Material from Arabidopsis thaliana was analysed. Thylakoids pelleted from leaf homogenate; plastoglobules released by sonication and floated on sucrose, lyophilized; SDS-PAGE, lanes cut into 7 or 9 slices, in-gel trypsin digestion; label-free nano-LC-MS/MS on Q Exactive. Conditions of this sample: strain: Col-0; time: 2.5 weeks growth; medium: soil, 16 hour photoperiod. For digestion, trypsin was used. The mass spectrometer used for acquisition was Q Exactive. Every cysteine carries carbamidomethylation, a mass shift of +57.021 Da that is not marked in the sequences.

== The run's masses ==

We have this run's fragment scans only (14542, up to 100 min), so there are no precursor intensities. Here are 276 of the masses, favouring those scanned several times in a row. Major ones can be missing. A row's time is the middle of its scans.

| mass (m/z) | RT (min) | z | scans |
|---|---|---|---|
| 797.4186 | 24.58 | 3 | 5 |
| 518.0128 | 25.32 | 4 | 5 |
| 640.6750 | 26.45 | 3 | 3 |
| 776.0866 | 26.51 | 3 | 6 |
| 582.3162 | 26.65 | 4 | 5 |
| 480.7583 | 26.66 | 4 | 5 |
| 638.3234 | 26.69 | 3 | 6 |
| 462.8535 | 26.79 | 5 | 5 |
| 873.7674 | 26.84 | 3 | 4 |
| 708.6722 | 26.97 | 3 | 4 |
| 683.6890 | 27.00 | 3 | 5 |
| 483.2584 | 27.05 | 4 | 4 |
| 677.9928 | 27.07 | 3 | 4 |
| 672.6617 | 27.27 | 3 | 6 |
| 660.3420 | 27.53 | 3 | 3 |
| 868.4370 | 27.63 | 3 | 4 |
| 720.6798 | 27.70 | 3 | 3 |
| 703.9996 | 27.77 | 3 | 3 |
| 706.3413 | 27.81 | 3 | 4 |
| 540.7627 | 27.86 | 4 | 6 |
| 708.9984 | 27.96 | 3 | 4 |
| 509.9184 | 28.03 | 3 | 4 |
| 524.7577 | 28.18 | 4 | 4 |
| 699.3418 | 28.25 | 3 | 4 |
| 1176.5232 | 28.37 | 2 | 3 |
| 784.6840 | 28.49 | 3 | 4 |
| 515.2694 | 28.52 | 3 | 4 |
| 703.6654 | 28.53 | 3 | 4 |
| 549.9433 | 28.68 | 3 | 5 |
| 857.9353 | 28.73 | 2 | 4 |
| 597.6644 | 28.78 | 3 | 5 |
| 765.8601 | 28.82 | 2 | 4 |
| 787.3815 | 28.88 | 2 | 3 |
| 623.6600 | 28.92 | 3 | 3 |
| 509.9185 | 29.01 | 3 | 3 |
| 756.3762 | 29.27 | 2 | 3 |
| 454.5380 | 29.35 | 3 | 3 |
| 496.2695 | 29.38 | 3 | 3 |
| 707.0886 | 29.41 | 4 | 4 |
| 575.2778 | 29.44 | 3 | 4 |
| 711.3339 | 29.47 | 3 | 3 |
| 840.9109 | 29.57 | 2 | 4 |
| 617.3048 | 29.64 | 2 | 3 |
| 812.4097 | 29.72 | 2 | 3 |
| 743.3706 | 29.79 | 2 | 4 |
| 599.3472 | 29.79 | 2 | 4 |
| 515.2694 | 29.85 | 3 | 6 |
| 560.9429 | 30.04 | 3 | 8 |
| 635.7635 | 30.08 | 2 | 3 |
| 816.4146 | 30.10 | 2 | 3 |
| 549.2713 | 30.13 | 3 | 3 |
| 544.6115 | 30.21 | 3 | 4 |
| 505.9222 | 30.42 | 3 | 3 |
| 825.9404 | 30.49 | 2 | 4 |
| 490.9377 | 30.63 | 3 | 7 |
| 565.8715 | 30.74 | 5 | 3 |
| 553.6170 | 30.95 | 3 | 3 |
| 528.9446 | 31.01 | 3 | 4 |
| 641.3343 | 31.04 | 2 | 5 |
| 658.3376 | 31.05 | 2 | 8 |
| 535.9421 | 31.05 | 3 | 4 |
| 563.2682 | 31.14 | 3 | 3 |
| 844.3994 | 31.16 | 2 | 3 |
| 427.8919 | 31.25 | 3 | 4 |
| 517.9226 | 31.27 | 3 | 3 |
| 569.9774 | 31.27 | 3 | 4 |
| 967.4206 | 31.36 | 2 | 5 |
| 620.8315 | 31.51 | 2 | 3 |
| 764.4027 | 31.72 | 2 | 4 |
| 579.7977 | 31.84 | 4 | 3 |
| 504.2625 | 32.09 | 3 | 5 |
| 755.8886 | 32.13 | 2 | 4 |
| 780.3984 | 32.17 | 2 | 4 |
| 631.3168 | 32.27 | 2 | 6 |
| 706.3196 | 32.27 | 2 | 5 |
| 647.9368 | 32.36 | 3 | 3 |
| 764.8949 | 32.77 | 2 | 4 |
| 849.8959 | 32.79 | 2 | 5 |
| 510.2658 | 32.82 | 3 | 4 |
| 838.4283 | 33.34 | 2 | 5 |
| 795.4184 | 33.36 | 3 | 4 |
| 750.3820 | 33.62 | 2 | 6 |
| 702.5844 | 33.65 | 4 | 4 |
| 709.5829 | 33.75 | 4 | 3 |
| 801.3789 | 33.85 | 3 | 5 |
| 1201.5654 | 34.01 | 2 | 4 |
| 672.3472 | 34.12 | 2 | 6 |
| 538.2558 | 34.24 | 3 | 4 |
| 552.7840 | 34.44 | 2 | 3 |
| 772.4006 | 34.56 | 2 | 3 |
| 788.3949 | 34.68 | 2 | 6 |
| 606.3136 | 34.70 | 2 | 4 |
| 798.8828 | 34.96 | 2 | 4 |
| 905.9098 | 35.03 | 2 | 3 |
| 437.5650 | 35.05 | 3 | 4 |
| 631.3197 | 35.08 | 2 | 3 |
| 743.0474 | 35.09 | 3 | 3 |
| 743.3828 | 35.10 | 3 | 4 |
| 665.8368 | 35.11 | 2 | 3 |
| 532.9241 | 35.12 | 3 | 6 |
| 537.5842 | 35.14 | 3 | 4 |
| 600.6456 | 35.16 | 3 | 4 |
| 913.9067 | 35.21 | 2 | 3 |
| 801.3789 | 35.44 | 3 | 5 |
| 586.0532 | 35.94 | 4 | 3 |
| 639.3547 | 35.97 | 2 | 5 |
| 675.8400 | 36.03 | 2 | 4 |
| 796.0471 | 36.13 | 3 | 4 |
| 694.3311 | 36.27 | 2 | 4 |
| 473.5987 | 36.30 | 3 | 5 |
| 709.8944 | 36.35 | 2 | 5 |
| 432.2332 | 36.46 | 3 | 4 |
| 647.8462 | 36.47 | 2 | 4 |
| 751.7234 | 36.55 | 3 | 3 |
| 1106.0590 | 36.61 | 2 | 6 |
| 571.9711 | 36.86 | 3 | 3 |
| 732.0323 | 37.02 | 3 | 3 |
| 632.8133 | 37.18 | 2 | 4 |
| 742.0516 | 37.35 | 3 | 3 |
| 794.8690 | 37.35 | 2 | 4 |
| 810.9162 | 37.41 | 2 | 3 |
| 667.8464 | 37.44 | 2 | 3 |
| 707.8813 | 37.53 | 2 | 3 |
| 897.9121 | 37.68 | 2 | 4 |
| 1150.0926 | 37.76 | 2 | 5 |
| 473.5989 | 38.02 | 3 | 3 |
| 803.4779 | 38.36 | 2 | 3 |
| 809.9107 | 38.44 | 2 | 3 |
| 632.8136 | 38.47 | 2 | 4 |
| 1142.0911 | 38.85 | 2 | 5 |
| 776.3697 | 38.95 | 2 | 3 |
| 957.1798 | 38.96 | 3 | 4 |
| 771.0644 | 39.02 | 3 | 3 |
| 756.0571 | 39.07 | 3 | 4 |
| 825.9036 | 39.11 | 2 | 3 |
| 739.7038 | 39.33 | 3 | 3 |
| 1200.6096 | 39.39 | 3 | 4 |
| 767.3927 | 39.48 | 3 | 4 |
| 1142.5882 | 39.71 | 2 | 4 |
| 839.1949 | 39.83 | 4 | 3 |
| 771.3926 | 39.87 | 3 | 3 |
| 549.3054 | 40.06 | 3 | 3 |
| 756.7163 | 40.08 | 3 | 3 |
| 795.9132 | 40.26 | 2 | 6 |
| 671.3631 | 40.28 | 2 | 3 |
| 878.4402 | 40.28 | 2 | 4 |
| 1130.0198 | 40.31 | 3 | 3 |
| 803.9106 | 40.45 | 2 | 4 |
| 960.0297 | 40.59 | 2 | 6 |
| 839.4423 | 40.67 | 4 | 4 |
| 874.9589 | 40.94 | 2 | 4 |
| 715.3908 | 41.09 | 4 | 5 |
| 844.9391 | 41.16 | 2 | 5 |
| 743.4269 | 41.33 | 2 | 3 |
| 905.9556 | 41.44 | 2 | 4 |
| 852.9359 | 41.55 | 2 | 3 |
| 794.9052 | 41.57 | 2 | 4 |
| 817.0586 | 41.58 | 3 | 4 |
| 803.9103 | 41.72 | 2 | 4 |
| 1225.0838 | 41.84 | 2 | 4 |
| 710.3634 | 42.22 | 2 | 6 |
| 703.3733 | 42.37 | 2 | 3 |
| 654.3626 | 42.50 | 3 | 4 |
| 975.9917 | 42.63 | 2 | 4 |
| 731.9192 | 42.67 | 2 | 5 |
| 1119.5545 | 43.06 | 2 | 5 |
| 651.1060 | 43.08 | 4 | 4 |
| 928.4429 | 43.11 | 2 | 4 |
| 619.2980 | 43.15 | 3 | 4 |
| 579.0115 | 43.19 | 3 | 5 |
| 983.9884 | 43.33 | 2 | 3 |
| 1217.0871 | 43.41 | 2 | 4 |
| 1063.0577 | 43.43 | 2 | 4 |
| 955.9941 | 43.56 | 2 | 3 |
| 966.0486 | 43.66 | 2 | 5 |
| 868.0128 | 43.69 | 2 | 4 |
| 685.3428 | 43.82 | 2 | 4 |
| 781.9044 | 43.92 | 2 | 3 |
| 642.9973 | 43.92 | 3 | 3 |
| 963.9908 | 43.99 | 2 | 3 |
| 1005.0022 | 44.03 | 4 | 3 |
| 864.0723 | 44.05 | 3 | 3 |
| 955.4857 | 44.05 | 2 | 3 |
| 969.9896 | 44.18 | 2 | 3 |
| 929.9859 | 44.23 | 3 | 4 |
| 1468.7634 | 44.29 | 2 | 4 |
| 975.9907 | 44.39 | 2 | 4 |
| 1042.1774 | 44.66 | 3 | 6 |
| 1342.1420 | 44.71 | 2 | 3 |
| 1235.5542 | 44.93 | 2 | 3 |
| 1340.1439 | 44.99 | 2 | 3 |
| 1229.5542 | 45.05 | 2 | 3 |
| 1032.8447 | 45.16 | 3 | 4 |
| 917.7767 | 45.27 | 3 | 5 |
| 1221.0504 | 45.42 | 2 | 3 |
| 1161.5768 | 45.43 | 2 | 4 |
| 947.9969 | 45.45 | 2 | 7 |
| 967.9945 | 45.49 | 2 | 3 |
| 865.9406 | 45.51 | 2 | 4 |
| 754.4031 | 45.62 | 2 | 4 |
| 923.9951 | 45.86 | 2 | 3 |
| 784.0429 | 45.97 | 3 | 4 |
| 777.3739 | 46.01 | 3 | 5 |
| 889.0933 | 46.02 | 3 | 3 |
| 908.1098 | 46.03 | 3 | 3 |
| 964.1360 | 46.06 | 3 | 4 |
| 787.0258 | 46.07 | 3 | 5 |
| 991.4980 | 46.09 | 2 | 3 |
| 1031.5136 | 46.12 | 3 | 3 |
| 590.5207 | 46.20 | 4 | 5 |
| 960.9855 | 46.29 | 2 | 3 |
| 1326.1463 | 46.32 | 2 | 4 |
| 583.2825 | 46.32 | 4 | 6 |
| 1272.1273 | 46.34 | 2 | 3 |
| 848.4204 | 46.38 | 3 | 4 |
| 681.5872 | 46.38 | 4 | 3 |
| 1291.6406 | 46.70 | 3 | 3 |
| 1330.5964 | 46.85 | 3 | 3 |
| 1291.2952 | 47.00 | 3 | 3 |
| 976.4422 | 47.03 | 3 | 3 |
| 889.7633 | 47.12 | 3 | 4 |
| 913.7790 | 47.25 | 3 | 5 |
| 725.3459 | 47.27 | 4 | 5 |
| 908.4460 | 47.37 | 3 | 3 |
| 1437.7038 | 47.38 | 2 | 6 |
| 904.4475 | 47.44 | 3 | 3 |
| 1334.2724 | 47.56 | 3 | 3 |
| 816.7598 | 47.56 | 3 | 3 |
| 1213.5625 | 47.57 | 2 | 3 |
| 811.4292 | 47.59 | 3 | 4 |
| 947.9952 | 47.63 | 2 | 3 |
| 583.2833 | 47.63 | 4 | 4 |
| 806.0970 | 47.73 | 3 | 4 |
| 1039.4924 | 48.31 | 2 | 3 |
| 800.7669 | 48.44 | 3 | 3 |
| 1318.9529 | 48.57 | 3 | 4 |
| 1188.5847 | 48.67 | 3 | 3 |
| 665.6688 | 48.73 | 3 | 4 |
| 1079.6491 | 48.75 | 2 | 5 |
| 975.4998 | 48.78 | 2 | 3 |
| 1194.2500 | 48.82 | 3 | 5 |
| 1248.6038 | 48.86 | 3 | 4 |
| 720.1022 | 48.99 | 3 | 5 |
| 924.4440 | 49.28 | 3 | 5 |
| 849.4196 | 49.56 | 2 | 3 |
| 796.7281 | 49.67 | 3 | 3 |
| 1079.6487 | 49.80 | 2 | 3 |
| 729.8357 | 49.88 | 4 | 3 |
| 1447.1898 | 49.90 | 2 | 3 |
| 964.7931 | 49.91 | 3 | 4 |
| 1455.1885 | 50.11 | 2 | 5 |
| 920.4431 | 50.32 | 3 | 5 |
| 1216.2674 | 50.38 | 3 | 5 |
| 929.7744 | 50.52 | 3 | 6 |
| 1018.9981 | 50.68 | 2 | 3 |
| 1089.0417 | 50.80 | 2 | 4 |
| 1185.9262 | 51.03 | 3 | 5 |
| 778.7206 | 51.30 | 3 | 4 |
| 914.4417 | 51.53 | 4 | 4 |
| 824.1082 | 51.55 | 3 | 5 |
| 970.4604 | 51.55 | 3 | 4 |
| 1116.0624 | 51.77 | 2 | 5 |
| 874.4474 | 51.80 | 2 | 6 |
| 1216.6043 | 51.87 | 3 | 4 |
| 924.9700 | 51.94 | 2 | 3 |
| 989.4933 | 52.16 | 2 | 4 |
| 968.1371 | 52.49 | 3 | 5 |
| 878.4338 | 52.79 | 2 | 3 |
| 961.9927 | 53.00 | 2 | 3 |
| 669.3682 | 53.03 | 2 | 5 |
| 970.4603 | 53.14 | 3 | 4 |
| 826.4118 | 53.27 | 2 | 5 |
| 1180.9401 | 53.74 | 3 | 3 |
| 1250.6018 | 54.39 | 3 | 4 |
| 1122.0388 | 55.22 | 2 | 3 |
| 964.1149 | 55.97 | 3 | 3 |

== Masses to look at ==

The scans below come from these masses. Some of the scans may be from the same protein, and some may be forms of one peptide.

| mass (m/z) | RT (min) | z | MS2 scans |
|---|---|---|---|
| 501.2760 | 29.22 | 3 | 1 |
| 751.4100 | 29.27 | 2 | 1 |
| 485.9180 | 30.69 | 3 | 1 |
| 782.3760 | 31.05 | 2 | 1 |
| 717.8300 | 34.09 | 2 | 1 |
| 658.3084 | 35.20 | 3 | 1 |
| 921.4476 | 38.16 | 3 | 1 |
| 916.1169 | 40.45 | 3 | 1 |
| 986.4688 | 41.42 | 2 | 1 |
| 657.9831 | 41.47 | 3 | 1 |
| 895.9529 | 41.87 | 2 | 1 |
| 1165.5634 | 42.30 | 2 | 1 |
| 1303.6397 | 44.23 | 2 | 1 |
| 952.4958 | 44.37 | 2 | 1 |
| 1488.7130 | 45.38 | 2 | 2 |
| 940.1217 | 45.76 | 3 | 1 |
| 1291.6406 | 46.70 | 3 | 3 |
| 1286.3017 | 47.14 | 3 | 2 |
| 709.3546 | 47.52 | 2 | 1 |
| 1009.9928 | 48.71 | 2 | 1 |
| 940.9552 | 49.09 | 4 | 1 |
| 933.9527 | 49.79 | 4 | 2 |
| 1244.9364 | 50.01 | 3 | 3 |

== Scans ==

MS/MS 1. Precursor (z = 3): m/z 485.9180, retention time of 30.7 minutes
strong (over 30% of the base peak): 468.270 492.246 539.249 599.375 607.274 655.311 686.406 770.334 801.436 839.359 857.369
Candidate: YKEAYDSIEIPK (confidence 0.90)
Protein: ATP synthase subunit d, mitochondrial (At3g52300, Q9FT52)
Identified fragments:
492.25: b4
599.38: y5
655.31: b5
686.41: y6
770.33: b6
801.44: y7
839.36: b7-H2O
857.37: b7

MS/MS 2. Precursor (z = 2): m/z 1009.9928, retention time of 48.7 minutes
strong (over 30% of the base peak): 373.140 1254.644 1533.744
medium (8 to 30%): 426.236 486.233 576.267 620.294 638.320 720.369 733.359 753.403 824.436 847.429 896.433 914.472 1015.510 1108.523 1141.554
Candidate: GEWLPGLASPDYLTGSLAGD (confidence 0.90)
Protein: Chlorophyll a-b binding protein 4, chloroplastic (LHCA4, P27521)
Identified fragments:
426.24: internal PGLAS
486.23: b4
620.29: y7
733.36: y8
753.40: b7
824.44: b8
896.43: y9
1108.52: y11
1533.74: y16

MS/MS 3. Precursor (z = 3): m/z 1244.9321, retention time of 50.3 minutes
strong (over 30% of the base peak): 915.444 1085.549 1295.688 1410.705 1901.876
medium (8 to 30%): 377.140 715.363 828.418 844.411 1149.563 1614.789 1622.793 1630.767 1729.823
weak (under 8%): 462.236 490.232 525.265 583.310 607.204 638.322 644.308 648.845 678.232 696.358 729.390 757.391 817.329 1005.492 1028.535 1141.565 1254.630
Candidate: GEW[Trp->Kynurenin]LPGLASPDYLTGSLAGDNGFDPLGLAEDPENLK (confidence 0.40)
Protein: Chlorophyll a-b binding protein 4, chloroplastic (LHCA4, P27521), if the peptide is right
Identified fragments:
377.14: b3
462.24: a4
490.23: b4
583.31: y5-NH3
644.31: b6
715.36: y6
729.39: a7
757.39: b7
828.42: b8
844.41: y7
915.44: b9
1028.54: y9
1085.55: y10
1295.69: y12
1410.71: y13
1614.79: y15
1630.77: b16-H2O

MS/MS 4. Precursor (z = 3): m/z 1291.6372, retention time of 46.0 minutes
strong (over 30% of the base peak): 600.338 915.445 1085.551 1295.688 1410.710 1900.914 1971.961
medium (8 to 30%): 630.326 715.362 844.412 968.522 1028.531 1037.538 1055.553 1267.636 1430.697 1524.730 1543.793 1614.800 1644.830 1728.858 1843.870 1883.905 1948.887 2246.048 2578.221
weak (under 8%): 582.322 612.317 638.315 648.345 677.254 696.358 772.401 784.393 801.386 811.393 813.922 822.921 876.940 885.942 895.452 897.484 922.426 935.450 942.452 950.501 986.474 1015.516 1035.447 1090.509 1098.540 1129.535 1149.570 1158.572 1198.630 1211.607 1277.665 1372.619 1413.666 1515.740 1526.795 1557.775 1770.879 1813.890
Candidate: KGEW[Oxidation]LPGLASPDYLTGSLAGDNGFDPLGLAEDPENLK (confidence 0.70)
Protein: Chlorophyll a-b binding protein 4, chloroplastic (LHCA4, P27521), if the peptide is right
Identified fragments:
582.32: y5-H2O
600.34: y5
612.32: b5-H2O
630.33: b5
648.35: y12^2+
715.36: y6
772.40: b14^2+
784.39: b7
813.92: b15-H2O^2+
822.92: b15^2+
844.41: y7
885.94: b17-H2O^2+
897.48: b8
915.45: y8
922.43: y17^2+
942.45: y18-NH3^2+
950.50: b9-H2O
968.52: b9
986.47: y19^2+
1015.52: b20^2+
1028.53: y9
1037.54: b10-H2O
1055.55: b10
1085.55: y10
1149.57: b23-H2O^2+
1158.57: b23^2+
1198.63: y11
1267.64: b12
1277.67: y12-H2O
1295.69: y12
1410.71: y13
1413.67: b13-NH3
1430.70: b13
1543.79: b14
1557.78: y14
1614.80: y15
1644.83: b15
1728.86: y16
1770.88: b17-H2O
1843.87: y17
1900.91: y18
1971.96: y19
2578.22: b25

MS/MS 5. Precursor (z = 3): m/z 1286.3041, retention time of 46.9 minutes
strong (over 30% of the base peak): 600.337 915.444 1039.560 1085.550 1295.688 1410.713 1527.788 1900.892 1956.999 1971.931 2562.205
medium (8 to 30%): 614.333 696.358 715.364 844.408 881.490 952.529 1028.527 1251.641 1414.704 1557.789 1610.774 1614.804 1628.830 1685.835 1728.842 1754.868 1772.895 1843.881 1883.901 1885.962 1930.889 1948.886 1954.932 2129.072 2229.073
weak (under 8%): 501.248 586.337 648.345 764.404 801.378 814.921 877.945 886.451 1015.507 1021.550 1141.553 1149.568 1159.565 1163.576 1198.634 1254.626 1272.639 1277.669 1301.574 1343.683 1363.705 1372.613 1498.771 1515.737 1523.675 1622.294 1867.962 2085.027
Candidate: KGEWLPGLASPDYLTGSLAGDNGFDPLGLAEDPENLK (confidence 0.99)
Protein: Chlorophyll a-b binding protein 4, chloroplastic (LHCA4, P27521)
Identified fragments:
501.25: b4
586.34: a5
600.34: y5
614.33: b5
648.35: y12^2+
715.36: y6
764.40: b14^2+
814.92: b15^2+
844.41: y7
877.95: b17-H2O^2+
881.49: b8
915.44: y8
952.53: b9
1021.55: b10-H2O
1028.53: y9
1039.56: b10
1085.55: y10
1141.55: b23-H2O^2+
1198.63: y11
1251.64: b12
1277.67: y12-H2O
1295.69: y12
1410.71: y13
1414.70: b13
1527.79: b14
1557.79: y14
1614.80: y15
1622.29: y32^2+
1628.83: b15
1728.84: y16
1754.87: b17-H2O
1772.90: b17
1843.88: y17
1867.96: b18-H2O
1885.96: b18
1900.89: y18
1957.00: b19
1971.93: y19
2085.03: y20
2129.07: b21
2229.07: y22
2562.21: b25

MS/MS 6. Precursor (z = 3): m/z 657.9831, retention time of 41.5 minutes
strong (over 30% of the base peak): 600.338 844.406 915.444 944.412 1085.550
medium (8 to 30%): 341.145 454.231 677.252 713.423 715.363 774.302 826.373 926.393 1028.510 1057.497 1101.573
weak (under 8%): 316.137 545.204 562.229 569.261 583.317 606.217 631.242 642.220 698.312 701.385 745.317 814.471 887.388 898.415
Relative to scan 5, the neutral mass is about 1884.96 Da lighter. Recurring here: scan 5's y5, y6, y7, y8 and y10. Moved by the same mass: that scan's b25 to 677.25 (b7 here).
Candidate: AGDNGFDPLGLAEDPENLK (confidence 0.99)
Protein: Chlorophyll a-b binding protein 4, chloroplastic (LHCA4, P27521)
Identified fragments:
341.15: internal PEN
454.23: internal PENL
545.20: b6-NH3
562.23: b6
583.32: y5-NH3
600.34: y5
677.25: b7
715.36: y6
774.30: b8
844.41: y7
887.39: b9
898.42: y8-NH3
915.44: y8
926.39: b10-H2O
944.41: b10
1057.50: b11
1085.55: y10

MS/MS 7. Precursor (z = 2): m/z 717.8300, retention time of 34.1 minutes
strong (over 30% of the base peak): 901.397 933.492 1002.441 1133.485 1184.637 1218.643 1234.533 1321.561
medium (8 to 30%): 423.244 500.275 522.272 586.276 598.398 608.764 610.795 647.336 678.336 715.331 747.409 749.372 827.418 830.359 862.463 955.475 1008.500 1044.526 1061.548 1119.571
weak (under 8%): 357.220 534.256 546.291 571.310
Candidate: LSTMTADEYFEK (confidence 0.99)
Protein: ATP synthase subunit d, mitochondrial (At3g52300, Q9FT52)
Identified fragments:
534.26: b5
608.76: y10-H2O^2+
715.33: y5
830.36: y6
901.40: y7
1002.44: y8
1133.49: y9
1234.53: y10
1321.56: y11

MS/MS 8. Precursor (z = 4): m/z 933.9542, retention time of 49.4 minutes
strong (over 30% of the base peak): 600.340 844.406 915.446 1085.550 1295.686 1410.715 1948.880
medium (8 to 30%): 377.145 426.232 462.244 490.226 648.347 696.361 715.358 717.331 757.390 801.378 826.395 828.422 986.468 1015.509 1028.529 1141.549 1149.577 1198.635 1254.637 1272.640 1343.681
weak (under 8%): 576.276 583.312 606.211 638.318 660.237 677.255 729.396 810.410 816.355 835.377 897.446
Candidate: GEW[Trp->Kynurenin]LPGLASPDYLTGSLAGDNGFDPLGLAEDPENLK (confidence 0.40)
Protein: Chlorophyll a-b binding protein 4, chloroplastic (LHCA4, P27521), if the peptide is right
Identified fragments:
377.15: b3
426.23: internal PGLAS
490.23: b4
583.31: y5-NH3
600.34: y5
648.35: y12^2+
715.36: y6
729.40: a7
757.39: b7
810.41: b8-H2O
826.40: y7-H2O
828.42: b8
844.41: y7
897.45: b9-H2O
986.47: y19^2+
1028.53: y9
1085.55: y10
1198.64: y11
1295.69: y12
1410.72: y13

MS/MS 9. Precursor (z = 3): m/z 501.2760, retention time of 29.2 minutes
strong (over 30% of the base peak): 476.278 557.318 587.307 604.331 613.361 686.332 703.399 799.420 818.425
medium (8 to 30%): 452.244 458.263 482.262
Candidate: LEKEIADVQEISK (confidence 0.90)
Protein: ATP synthase subunit d, mitochondrial (At3g52300, Q9FT52)
Identified fragments:
458.26: y4-H2O
476.28: y4
482.26: b4-H2O
587.31: y5-NH3
604.33: y5
613.36: b5
703.40: y6
799.42: b7
818.43: y7

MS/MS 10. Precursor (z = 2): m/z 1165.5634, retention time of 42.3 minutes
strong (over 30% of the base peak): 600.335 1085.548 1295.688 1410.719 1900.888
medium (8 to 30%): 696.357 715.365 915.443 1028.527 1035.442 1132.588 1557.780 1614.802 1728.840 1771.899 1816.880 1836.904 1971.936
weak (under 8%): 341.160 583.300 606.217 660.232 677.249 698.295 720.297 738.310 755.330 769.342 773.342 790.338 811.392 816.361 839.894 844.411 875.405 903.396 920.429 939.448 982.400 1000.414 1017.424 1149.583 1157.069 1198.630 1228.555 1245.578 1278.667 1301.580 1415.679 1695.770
Against scan 6, the neutral mass is about 358.18 Da heavier. Recurring here: scan 6's y5, y6, y7, y8 and y10. Shifted by that mass: that scan's b7 to 1035.44 (b11 here), b9 to 1245.58 (b13 here), b11 to 1415.68 (b15 here).
Candidate: TGSLAGDNGFDPLGLAEDPENLK (confidence 0.99)
Protein: Chlorophyll a-b binding protein 4, chloroplastic (LHCA4, P27521)
Identified fragments:
600.34: y5
715.37: y6
755.33: b9-H2O
773.34: b9
844.41: y7
903.40: b10-NH3
915.44: y8
1017.42: b11-H2O
1028.53: y9
1035.44: b11
1085.55: y10
1198.63: y11
1228.56: b13-NH3
1245.58: b13
1278.67: y12-NH3
1295.69: y12
1410.72: y13
1415.68: b15
1557.78: y14
1614.80: y15
1728.84: y16
1900.89: y18
1971.94: y19

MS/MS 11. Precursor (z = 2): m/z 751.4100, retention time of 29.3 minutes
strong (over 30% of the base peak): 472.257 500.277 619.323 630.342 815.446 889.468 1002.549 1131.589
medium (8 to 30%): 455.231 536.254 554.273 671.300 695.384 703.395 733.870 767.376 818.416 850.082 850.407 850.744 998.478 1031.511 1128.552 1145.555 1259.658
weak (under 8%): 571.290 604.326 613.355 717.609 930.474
Same neutral mass as scan 9, at another charge and at about the same time. Shared peaks include that scan's b5, y5, y6 and y7.
Candidate: LEKEIADVQEISK (confidence 0.99)
Protein: ATP synthase subunit d, mitochondrial (At3g52300, Q9FT52)
Identified fragments:
500.28: b4
604.33: y5
613.36: b5
630.34: y11^2+
703.40: y6
818.42: y7
889.47: y8
1002.55: y9
1131.59: y10

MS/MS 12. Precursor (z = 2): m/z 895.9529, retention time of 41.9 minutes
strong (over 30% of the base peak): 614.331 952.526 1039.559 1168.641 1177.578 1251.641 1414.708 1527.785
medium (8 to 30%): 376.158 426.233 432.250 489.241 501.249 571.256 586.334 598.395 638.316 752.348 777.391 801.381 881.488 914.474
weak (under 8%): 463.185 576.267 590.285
Relative to scan 5, this peptide measures about 2066.00 Da lighter. Shared peaks include scan 5's b4, b5, b8, b9, b10, b12, b13 and b14.
Candidate: KGEWLPGLASPDYLTGS (confidence 0.99)
Protein: Chlorophyll a-b binding protein 4, chloroplastic (LHCA4, P27521)
Identified fragments:
426.23: internal PGLAS
463.19: internal SPDY
501.25: b4
586.33: a5
590.29: internal PDYLT
614.33: b5
752.35: y7
881.49: b8
952.53: b9
1039.56: b10
1177.58: y12
1251.64: b12
1414.71: b13
1527.79: b14

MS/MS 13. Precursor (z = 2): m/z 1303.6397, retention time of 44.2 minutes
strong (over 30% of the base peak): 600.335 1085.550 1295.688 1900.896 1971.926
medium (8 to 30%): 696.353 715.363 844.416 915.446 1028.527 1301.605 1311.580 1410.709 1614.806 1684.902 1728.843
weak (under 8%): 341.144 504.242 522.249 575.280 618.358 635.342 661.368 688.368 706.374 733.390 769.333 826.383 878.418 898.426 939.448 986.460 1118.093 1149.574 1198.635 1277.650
Against scan 10, the neutral mass is about 276.15 Da heavier. The peaks in common include scan 10's y10, y11, y12, y13, y15, y16, y18 and y19. Shifted by that mass: that scan's b11 to 1311.58 (b13 here).
Candidate: YLTGSLAGDNGFDPLGLAEDPENLK (confidence 0.99)
Protein: Chlorophyll a-b binding protein 4, chloroplastic (LHCA4, P27521)
Identified fragments:
341.14: internal PEN
504.24: b5-H2O
522.25: b5
600.34: y5
635.34: b6
688.37: b7-H2O
706.37: b7
715.36: y6
826.38: y7-H2O
844.42: y7
878.42: b9
898.43: y8-NH3
915.45: y8
986.46: y19^2+
1028.53: y9
1085.55: y10
1198.64: y11
1295.69: y12
1311.58: b13
1410.71: y13
1614.81: y15
1728.84: y16
1900.90: y18
1971.93: y19

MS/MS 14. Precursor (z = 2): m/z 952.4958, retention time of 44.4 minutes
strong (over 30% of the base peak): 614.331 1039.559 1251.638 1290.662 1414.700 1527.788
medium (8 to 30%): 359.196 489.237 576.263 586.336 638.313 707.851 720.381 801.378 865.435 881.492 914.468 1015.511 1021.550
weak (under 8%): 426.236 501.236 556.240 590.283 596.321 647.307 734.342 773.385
Against scan 12, this peptide measures about 113.09 Da heavier. The peaks in common include that scan's b5, b8, b10, b12, b13 and b14. Moved by the same mass: that scan's y7 to 865.44 (y8 here), y12 to 1290.66 (y13 here).
Candidate: KGEWLPGLASPDYLTGSL (confidence 0.90)
Protein: Chlorophyll a-b binding protein 4, chloroplastic (LHCA4, P27521)
Identified fragments:
359.20: y4-H2O
426.24: internal PGLAS
489.24: internal PDYL
586.34: a5
590.28: internal PDYLT
596.32: b5-H2O
614.33: b5
647.31: internal PDYLTG
707.85: b13^2+
865.44: y8
881.49: b8
1021.55: b10-H2O
1039.56: b10
1251.64: b12
1290.66: y13
1414.70: b13
1527.79: b14

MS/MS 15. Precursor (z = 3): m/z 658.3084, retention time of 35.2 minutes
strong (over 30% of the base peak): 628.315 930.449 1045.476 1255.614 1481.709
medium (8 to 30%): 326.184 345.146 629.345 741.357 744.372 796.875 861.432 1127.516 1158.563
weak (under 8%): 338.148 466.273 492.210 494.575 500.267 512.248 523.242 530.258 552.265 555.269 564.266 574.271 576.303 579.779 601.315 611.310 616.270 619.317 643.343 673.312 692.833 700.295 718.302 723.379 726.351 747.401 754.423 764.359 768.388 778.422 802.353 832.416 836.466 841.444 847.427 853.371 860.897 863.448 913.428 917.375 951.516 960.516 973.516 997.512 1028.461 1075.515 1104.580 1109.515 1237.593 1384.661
Candidate: FSQEPEPIDWDYYRK (confidence 0.99)
Protein: ATP synthase subunit d, mitochondrial (At3g52300, Q9FT52)
Identified fragments:
466.27: y3
492.21: b4
512.25: internal PIDW
523.24: y7^2+
552.27: internal PEPID
579.78: y8^2+
628.32: y9^2+
629.35: y4
692.83: y10^2+
700.30: b6-H2O
718.30: b6
726.35: y5-H2O
741.36: y11^2+
744.37: y5
796.88: y12-H2O^2+
860.90: y13-H2O^2+
913.43: y14^2+
930.45: y6
1028.46: y7-NH3
1045.48: y7
1158.56: y8
1237.59: y9-H2O
1255.61: y9
1384.66: y10
1481.71: y11

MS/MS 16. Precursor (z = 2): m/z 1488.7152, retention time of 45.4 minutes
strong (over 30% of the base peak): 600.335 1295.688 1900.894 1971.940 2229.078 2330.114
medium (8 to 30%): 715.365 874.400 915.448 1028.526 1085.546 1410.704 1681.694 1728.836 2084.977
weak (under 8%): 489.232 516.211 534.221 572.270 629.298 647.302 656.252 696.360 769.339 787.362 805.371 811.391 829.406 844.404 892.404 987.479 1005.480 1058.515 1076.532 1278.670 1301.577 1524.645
Relative to scan 13, the neutral mass is about 370.15 Da heavier. Shared peaks include that scan's y8, y9, y10, y12, y13, y16, y18 and y19. Moved by the same mass: scan 13's b5 to 892.40 (b9 here), b6 to 1005.48 (b10 here), b7 to 1076.53 (b11 here).
Candidate: ASPDYLTGSLAGDNGFDPLGLAEDPENLK (confidence 0.99)
Protein: Chlorophyll a-b binding protein 4, chloroplastic (LHCA4, P27521)
Identified fragments:
489.23: internal PDYL
516.21: b5-H2O
534.22: b5
600.34: y5
629.30: b6-H2O
647.30: b6
715.37: y6
787.36: b8-H2O
805.37: b8
844.40: y7
874.40: b9-H2O
892.40: b9
915.45: y8
987.48: b10-H2O
1005.48: b10
1028.53: y9
1058.52: b11-H2O
1076.53: b11
1085.55: y10
1278.67: y12-NH3
1295.69: y12
1410.70: y13
1728.84: y16
1900.89: y18
1971.94: y19
2084.98: y20
2229.08: y22
2330.11: y23

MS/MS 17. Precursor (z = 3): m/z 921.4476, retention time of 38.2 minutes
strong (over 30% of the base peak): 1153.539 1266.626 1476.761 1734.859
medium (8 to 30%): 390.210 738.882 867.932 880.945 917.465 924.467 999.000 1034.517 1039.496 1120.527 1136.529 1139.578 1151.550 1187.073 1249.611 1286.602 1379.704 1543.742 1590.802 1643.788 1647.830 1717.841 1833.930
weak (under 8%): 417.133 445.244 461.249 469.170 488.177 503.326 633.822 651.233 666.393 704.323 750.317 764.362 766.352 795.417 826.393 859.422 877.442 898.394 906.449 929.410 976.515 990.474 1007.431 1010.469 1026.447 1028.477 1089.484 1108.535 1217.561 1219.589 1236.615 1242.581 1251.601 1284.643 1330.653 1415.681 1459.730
Candidate: FLEASM[Oxidation]AYVSGNPILNDEEYDKLK (confidence 0.99)
Protein: PGR5-like protein 1A, chloroplastic (PGRL1A, Q8H112)
Identified fragments:
390.21: b3
503.33: y4
633.82: y10^2+
666.39: y5
738.88: y12^2+
766.35: b7
795.42: y6
859.42: y15-NH3^2+
867.93: y15^2+
906.45: y7-H2O
917.47: y16^2+
924.47: y7
929.41: b8
990.47: y17-NH3^2+
999.00: y17^2+
1010.47: b9-H2O
1028.48: b9
1034.52: y18^2+
1039.50: y8
1108.54: b11-CH4SO
1136.53: y9-NH3
1151.55: y20^2+
1153.54: y9
1187.07: y21^2+
1219.59: y22-CH4SO^2+
1242.58: y22-H2O^2+
1249.61: y10-NH3
1251.60: y22^2+
1266.63: y10
1379.70: y11
1459.73: y12-NH3
1476.76: y12
1590.80: y13
1647.83: y14
1717.84: y15-NH3
1734.86: y15
1833.93: y16

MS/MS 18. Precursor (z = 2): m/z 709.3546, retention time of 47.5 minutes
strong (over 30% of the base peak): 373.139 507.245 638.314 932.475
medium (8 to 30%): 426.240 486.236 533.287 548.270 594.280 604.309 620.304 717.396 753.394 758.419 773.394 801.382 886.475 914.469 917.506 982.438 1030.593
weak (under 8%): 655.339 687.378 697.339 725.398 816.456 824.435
Against scan 2, the neutral mass is about 601.28 Da lighter. Recurring here: scan 2's b4, b7 and b8. Moved by the same mass: that scan's y11 to 507.25 (y4 here), y16 to 932.48 (y9 here).
Candidate: GEWLPGLASPDYL (confidence 0.90)
Protein: Chlorophyll a-b binding protein 4, chloroplastic (LHCA4, P27521)
Identified fragments:
486.24: b4
507.25: y4
594.28: y5
725.40: a7
753.39: b7
824.44: b8
914.47: y9-H2O
932.48: y9

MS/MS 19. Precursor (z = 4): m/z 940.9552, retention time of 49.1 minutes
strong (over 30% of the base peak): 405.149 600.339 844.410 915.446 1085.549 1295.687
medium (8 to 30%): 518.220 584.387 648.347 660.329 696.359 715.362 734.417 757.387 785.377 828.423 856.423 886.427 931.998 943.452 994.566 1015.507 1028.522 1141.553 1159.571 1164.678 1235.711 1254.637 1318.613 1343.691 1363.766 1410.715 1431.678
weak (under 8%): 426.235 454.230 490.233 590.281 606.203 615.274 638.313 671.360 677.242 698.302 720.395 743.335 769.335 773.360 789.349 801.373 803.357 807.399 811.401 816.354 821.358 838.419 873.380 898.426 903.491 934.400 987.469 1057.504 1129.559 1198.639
Candidate: GEW[Dioxidation]LPGLASPDYLTGSLAGDNGFDPLGLAEDPENLK (confidence 0.40)
Protein: Chlorophyll a-b binding protein 4, chloroplastic (LHCA4, P27521), if the peptide is right
Identified fragments:
426.24: internal PGLAS
454.23: internal PENL
490.23: a4
518.22: b4
590.28: internal PDYLT
600.34: y5
615.27: b5
648.35: y12^2+
715.36: y6
757.39: a7
785.38: b7
828.42: a8
838.42: b8-H2O
844.41: y7
856.42: b8
898.43: y8-NH3
915.45: y8
943.45: b9
1028.52: y9
1085.55: y10
1198.64: y11
1295.69: y12
1318.61: b12
1410.72: y13
1431.68: b13

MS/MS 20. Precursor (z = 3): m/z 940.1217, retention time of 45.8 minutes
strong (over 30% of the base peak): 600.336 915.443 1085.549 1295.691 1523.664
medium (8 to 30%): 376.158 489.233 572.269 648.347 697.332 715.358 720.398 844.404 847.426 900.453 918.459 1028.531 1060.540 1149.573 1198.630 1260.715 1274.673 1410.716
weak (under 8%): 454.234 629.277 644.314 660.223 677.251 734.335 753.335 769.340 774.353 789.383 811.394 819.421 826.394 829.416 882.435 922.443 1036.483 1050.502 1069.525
Relative to scan 16, the neutral mass is about 158.07 Da lighter. Shared peaks include that scan's y5, y6, y7, y8, y9, y10, y12 and y13. Moved by the same mass: scan 16's b6 to 489.23 (b4 here), b9 to 734.34 (b7 here), b10 to 847.43 (b8 here), b11 to 918.46 (b9 here).
Candidate: PDYLTGSLAGDNGFDPLGLAEDPENLK (confidence 0.99)
Protein: Chlorophyll a-b binding protein 4, chloroplastic (LHCA4, P27521)
Identified fragments:
454.23: internal PENL
489.23: b4
572.27: b5-H2O
600.34: y5
648.35: y12^2+
715.36: y6
734.34: b7
819.42: a8
826.39: y7-H2O
829.42: b8-H2O
844.40: y7
847.43: b8
900.45: b9-H2O
915.44: y8
918.46: b9
922.44: y17^2+
1028.53: y9
1085.55: y10
1198.63: y11
1295.69: y12
1410.72: y13
1523.66: b15

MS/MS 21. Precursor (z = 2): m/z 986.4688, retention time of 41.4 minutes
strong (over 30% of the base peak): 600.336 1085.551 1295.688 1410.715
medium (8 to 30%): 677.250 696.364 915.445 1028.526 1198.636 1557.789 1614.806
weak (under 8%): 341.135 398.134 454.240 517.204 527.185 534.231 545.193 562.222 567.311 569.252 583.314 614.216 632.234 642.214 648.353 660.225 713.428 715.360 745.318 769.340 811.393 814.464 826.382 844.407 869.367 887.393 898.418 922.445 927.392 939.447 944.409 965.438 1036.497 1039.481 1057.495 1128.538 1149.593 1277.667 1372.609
Same neutral mass as scan 6, in a different charge state and at about the same time. Shared peaks include that scan's b9, b10, b11, y5, y6, y7, y8 and y10.
Candidate: AGDNGFDPLGLAEDPENLK (confidence 0.99)
Protein: Chlorophyll a-b binding protein 4, chloroplastic (LHCA4, P27521)
Identified fragments:
398.13: b5-NH3
534.23: a6
545.19: b6-NH3
562.22: b6
583.31: y5-NH3
600.34: y5
648.35: y12^2+
660.23: b7-NH3
677.25: b7
715.36: y6
844.41: y7
887.39: b9
898.42: y8-NH3
915.45: y8
922.45: y17^2+
927.39: b10-NH3
944.41: b10
1028.53: y9
1039.48: b11-H2O
1057.50: b11
1085.55: y10
1128.54: b12
1198.64: y11
1277.67: y12-H2O
1295.69: y12
1372.61: b14
1410.72: y13
1557.79: y14
1614.81: y15

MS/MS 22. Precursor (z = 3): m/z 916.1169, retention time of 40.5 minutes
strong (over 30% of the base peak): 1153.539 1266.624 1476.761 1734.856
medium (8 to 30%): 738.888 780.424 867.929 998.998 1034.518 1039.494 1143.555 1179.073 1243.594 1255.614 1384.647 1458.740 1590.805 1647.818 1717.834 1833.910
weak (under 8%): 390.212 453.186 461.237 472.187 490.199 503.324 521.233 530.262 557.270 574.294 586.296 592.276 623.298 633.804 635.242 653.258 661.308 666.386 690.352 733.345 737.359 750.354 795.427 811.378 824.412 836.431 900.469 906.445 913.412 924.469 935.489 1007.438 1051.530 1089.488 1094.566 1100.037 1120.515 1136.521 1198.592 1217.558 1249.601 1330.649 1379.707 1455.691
Compared with scan 17, the neutral mass is about 15.99 Da lighter. The peaks in common include scan 17's y12^2+, y13, y14, y15, y15^2+, y16, y17^2+ and y18^2+. Shifted by that mass, divided by the ion's charge: that scan's b7 to 750.35, b8 to 913.41, y20^2+ to 1143.56, y21^2+ to 1179.07, y22^2+ to 1243.59.
Candidate: FLEASMAYVSGNPILNDEEYDKLK (confidence 0.99)
Protein: PGR5-like protein 1A, chloroplastic (PGRL1A, Q8H112)
Identified fragments:
461.24: b4
503.32: y4
530.26: b5-H2O
661.31: b6-H2O
666.39: y5
690.35: y11^2+
738.89: y12^2+
750.35: b7
795.43: y6
824.41: y14^2+
867.93: y15^2+
913.41: b8
924.47: y7
999.00: y17^2+
1034.52: y18^2+
1039.49: y8
1100.04: y19^2+
1136.52: y9-NH3
1143.56: y20^2+
1153.54: y9
1179.07: y21^2+
1243.59: y22^2+
1249.60: y10-NH3
1266.62: y10
1379.71: y11
1458.74: y12-H2O
1476.76: y12
1590.81: y13
1647.82: y14
1717.83: y15-NH3
1734.86: y15
1833.91: y16

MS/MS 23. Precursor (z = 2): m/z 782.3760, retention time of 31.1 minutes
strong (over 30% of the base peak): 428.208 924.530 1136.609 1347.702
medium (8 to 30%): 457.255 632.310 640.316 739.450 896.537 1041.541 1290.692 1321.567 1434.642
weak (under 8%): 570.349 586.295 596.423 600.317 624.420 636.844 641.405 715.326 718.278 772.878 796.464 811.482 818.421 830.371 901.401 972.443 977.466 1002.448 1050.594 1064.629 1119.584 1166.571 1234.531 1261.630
Candidate: KLSTMTADEYFEK via the M+1 peak (confidence 0.90)
Protein: ATP synthase subunit d, mitochondrial (At3g52300, Q9FT52)
Identified fragments:
586.30: y4
715.33: y5
772.88: precursor-H2O^2+
830.37: y6
901.40: y7
977.47: b9
1002.45: y8
1234.53: y10
1321.57: y11
1434.64: y12

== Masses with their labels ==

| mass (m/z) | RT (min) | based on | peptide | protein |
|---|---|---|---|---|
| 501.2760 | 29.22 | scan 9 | LEKEIADVQEISK | At3g52300 |
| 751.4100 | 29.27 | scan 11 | LEKEIADVQEISK | At3g52300 |
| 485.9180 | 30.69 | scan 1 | YKEAYDSIEIPK | At3g52300 |
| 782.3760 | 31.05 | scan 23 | KLSTMTADEYFEK via the M+1 peak | At3g52300 |
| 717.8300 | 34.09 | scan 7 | LSTMTADEYFEK | At3g52300 |
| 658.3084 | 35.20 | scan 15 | FSQEPEPIDWDYYRK | At3g52300 |
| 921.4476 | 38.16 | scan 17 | FLEASM[Oxidation]AYVSGNPILNDEEYDKLK | PGRL1A |
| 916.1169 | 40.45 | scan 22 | FLEASMAYVSGNPILNDEEYDKLK | PGRL1A |
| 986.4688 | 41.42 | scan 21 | AGDNGFDPLGLAEDPENLK | LHCA4 |
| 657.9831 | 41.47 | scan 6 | AGDNGFDPLGLAEDPENLK | LHCA4 |
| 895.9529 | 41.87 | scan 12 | KGEWLPGLASPDYLTGS | LHCA4 |
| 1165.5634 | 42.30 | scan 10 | TGSLAGDNGFDPLGLAEDPENLK | LHCA4 |
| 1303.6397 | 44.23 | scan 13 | YLTGSLAGDNGFDPLGLAEDPENLK | LHCA4 |
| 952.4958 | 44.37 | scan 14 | KGEWLPGLASPDYLTGSL | LHCA4 |
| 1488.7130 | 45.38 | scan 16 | ASPDYLTGSLAGDNGFDPLGLAEDPENLK | LHCA4 |
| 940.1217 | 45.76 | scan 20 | PDYLTGSLAGDNGFDPLGLAEDPENLK | LHCA4 |
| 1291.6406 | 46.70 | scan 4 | KGEW[Oxidation]LPGLASPDYLTGSLAGDNGFDPLGLAEDPENLK (uncertain) | LHCA4, if the peptide is right |
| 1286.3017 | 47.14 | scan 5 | KGEWLPGLASPDYLTGSLAGDNGFDPLGLAEDPENLK | LHCA4 |
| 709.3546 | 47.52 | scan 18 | GEWLPGLASPDYL | LHCA4 |
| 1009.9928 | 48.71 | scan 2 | GEWLPGLASPDYLTGSLAGD | LHCA4 |
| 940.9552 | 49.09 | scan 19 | GEW[Dioxidation]LPGLASPDYLTGSLAGDNGFDPLGLAEDPENLK (only a guess) | LHCA4, if the peptide is right |
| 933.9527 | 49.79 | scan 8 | GEW[Trp->Kynurenin]LPGLASPDYLTGSLAGDNGFDPLGLAEDPENLK (only a guess) | LHCA4, if the peptide is right |
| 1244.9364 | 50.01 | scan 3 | GEW[Trp->Kynurenin]LPGLASPDYLTGSLAGDNGFDPLGLAEDPENLK (only a guess) | LHCA4, if the peptide is right |

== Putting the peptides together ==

- Scans 1, 7, 9, 11, 15 and 23: 5 peptides of ATP synthase subunit d, mitochondrial (At3g52300, Q9FT52). These scans cover residues 55-69, 79-90 and 124-149 of its 168 residues.
- Scans 2, 5, 6, 10, 12, 13, 14, 16, 18, 20 and 21: 10 peptides of Chlorophyll a-b binding protein 4, chloroplastic (LHCA4, P27521). These scans cover residues 54-90 of its 251 residues. Scans 3, 4, 8 and 19 may belong here too.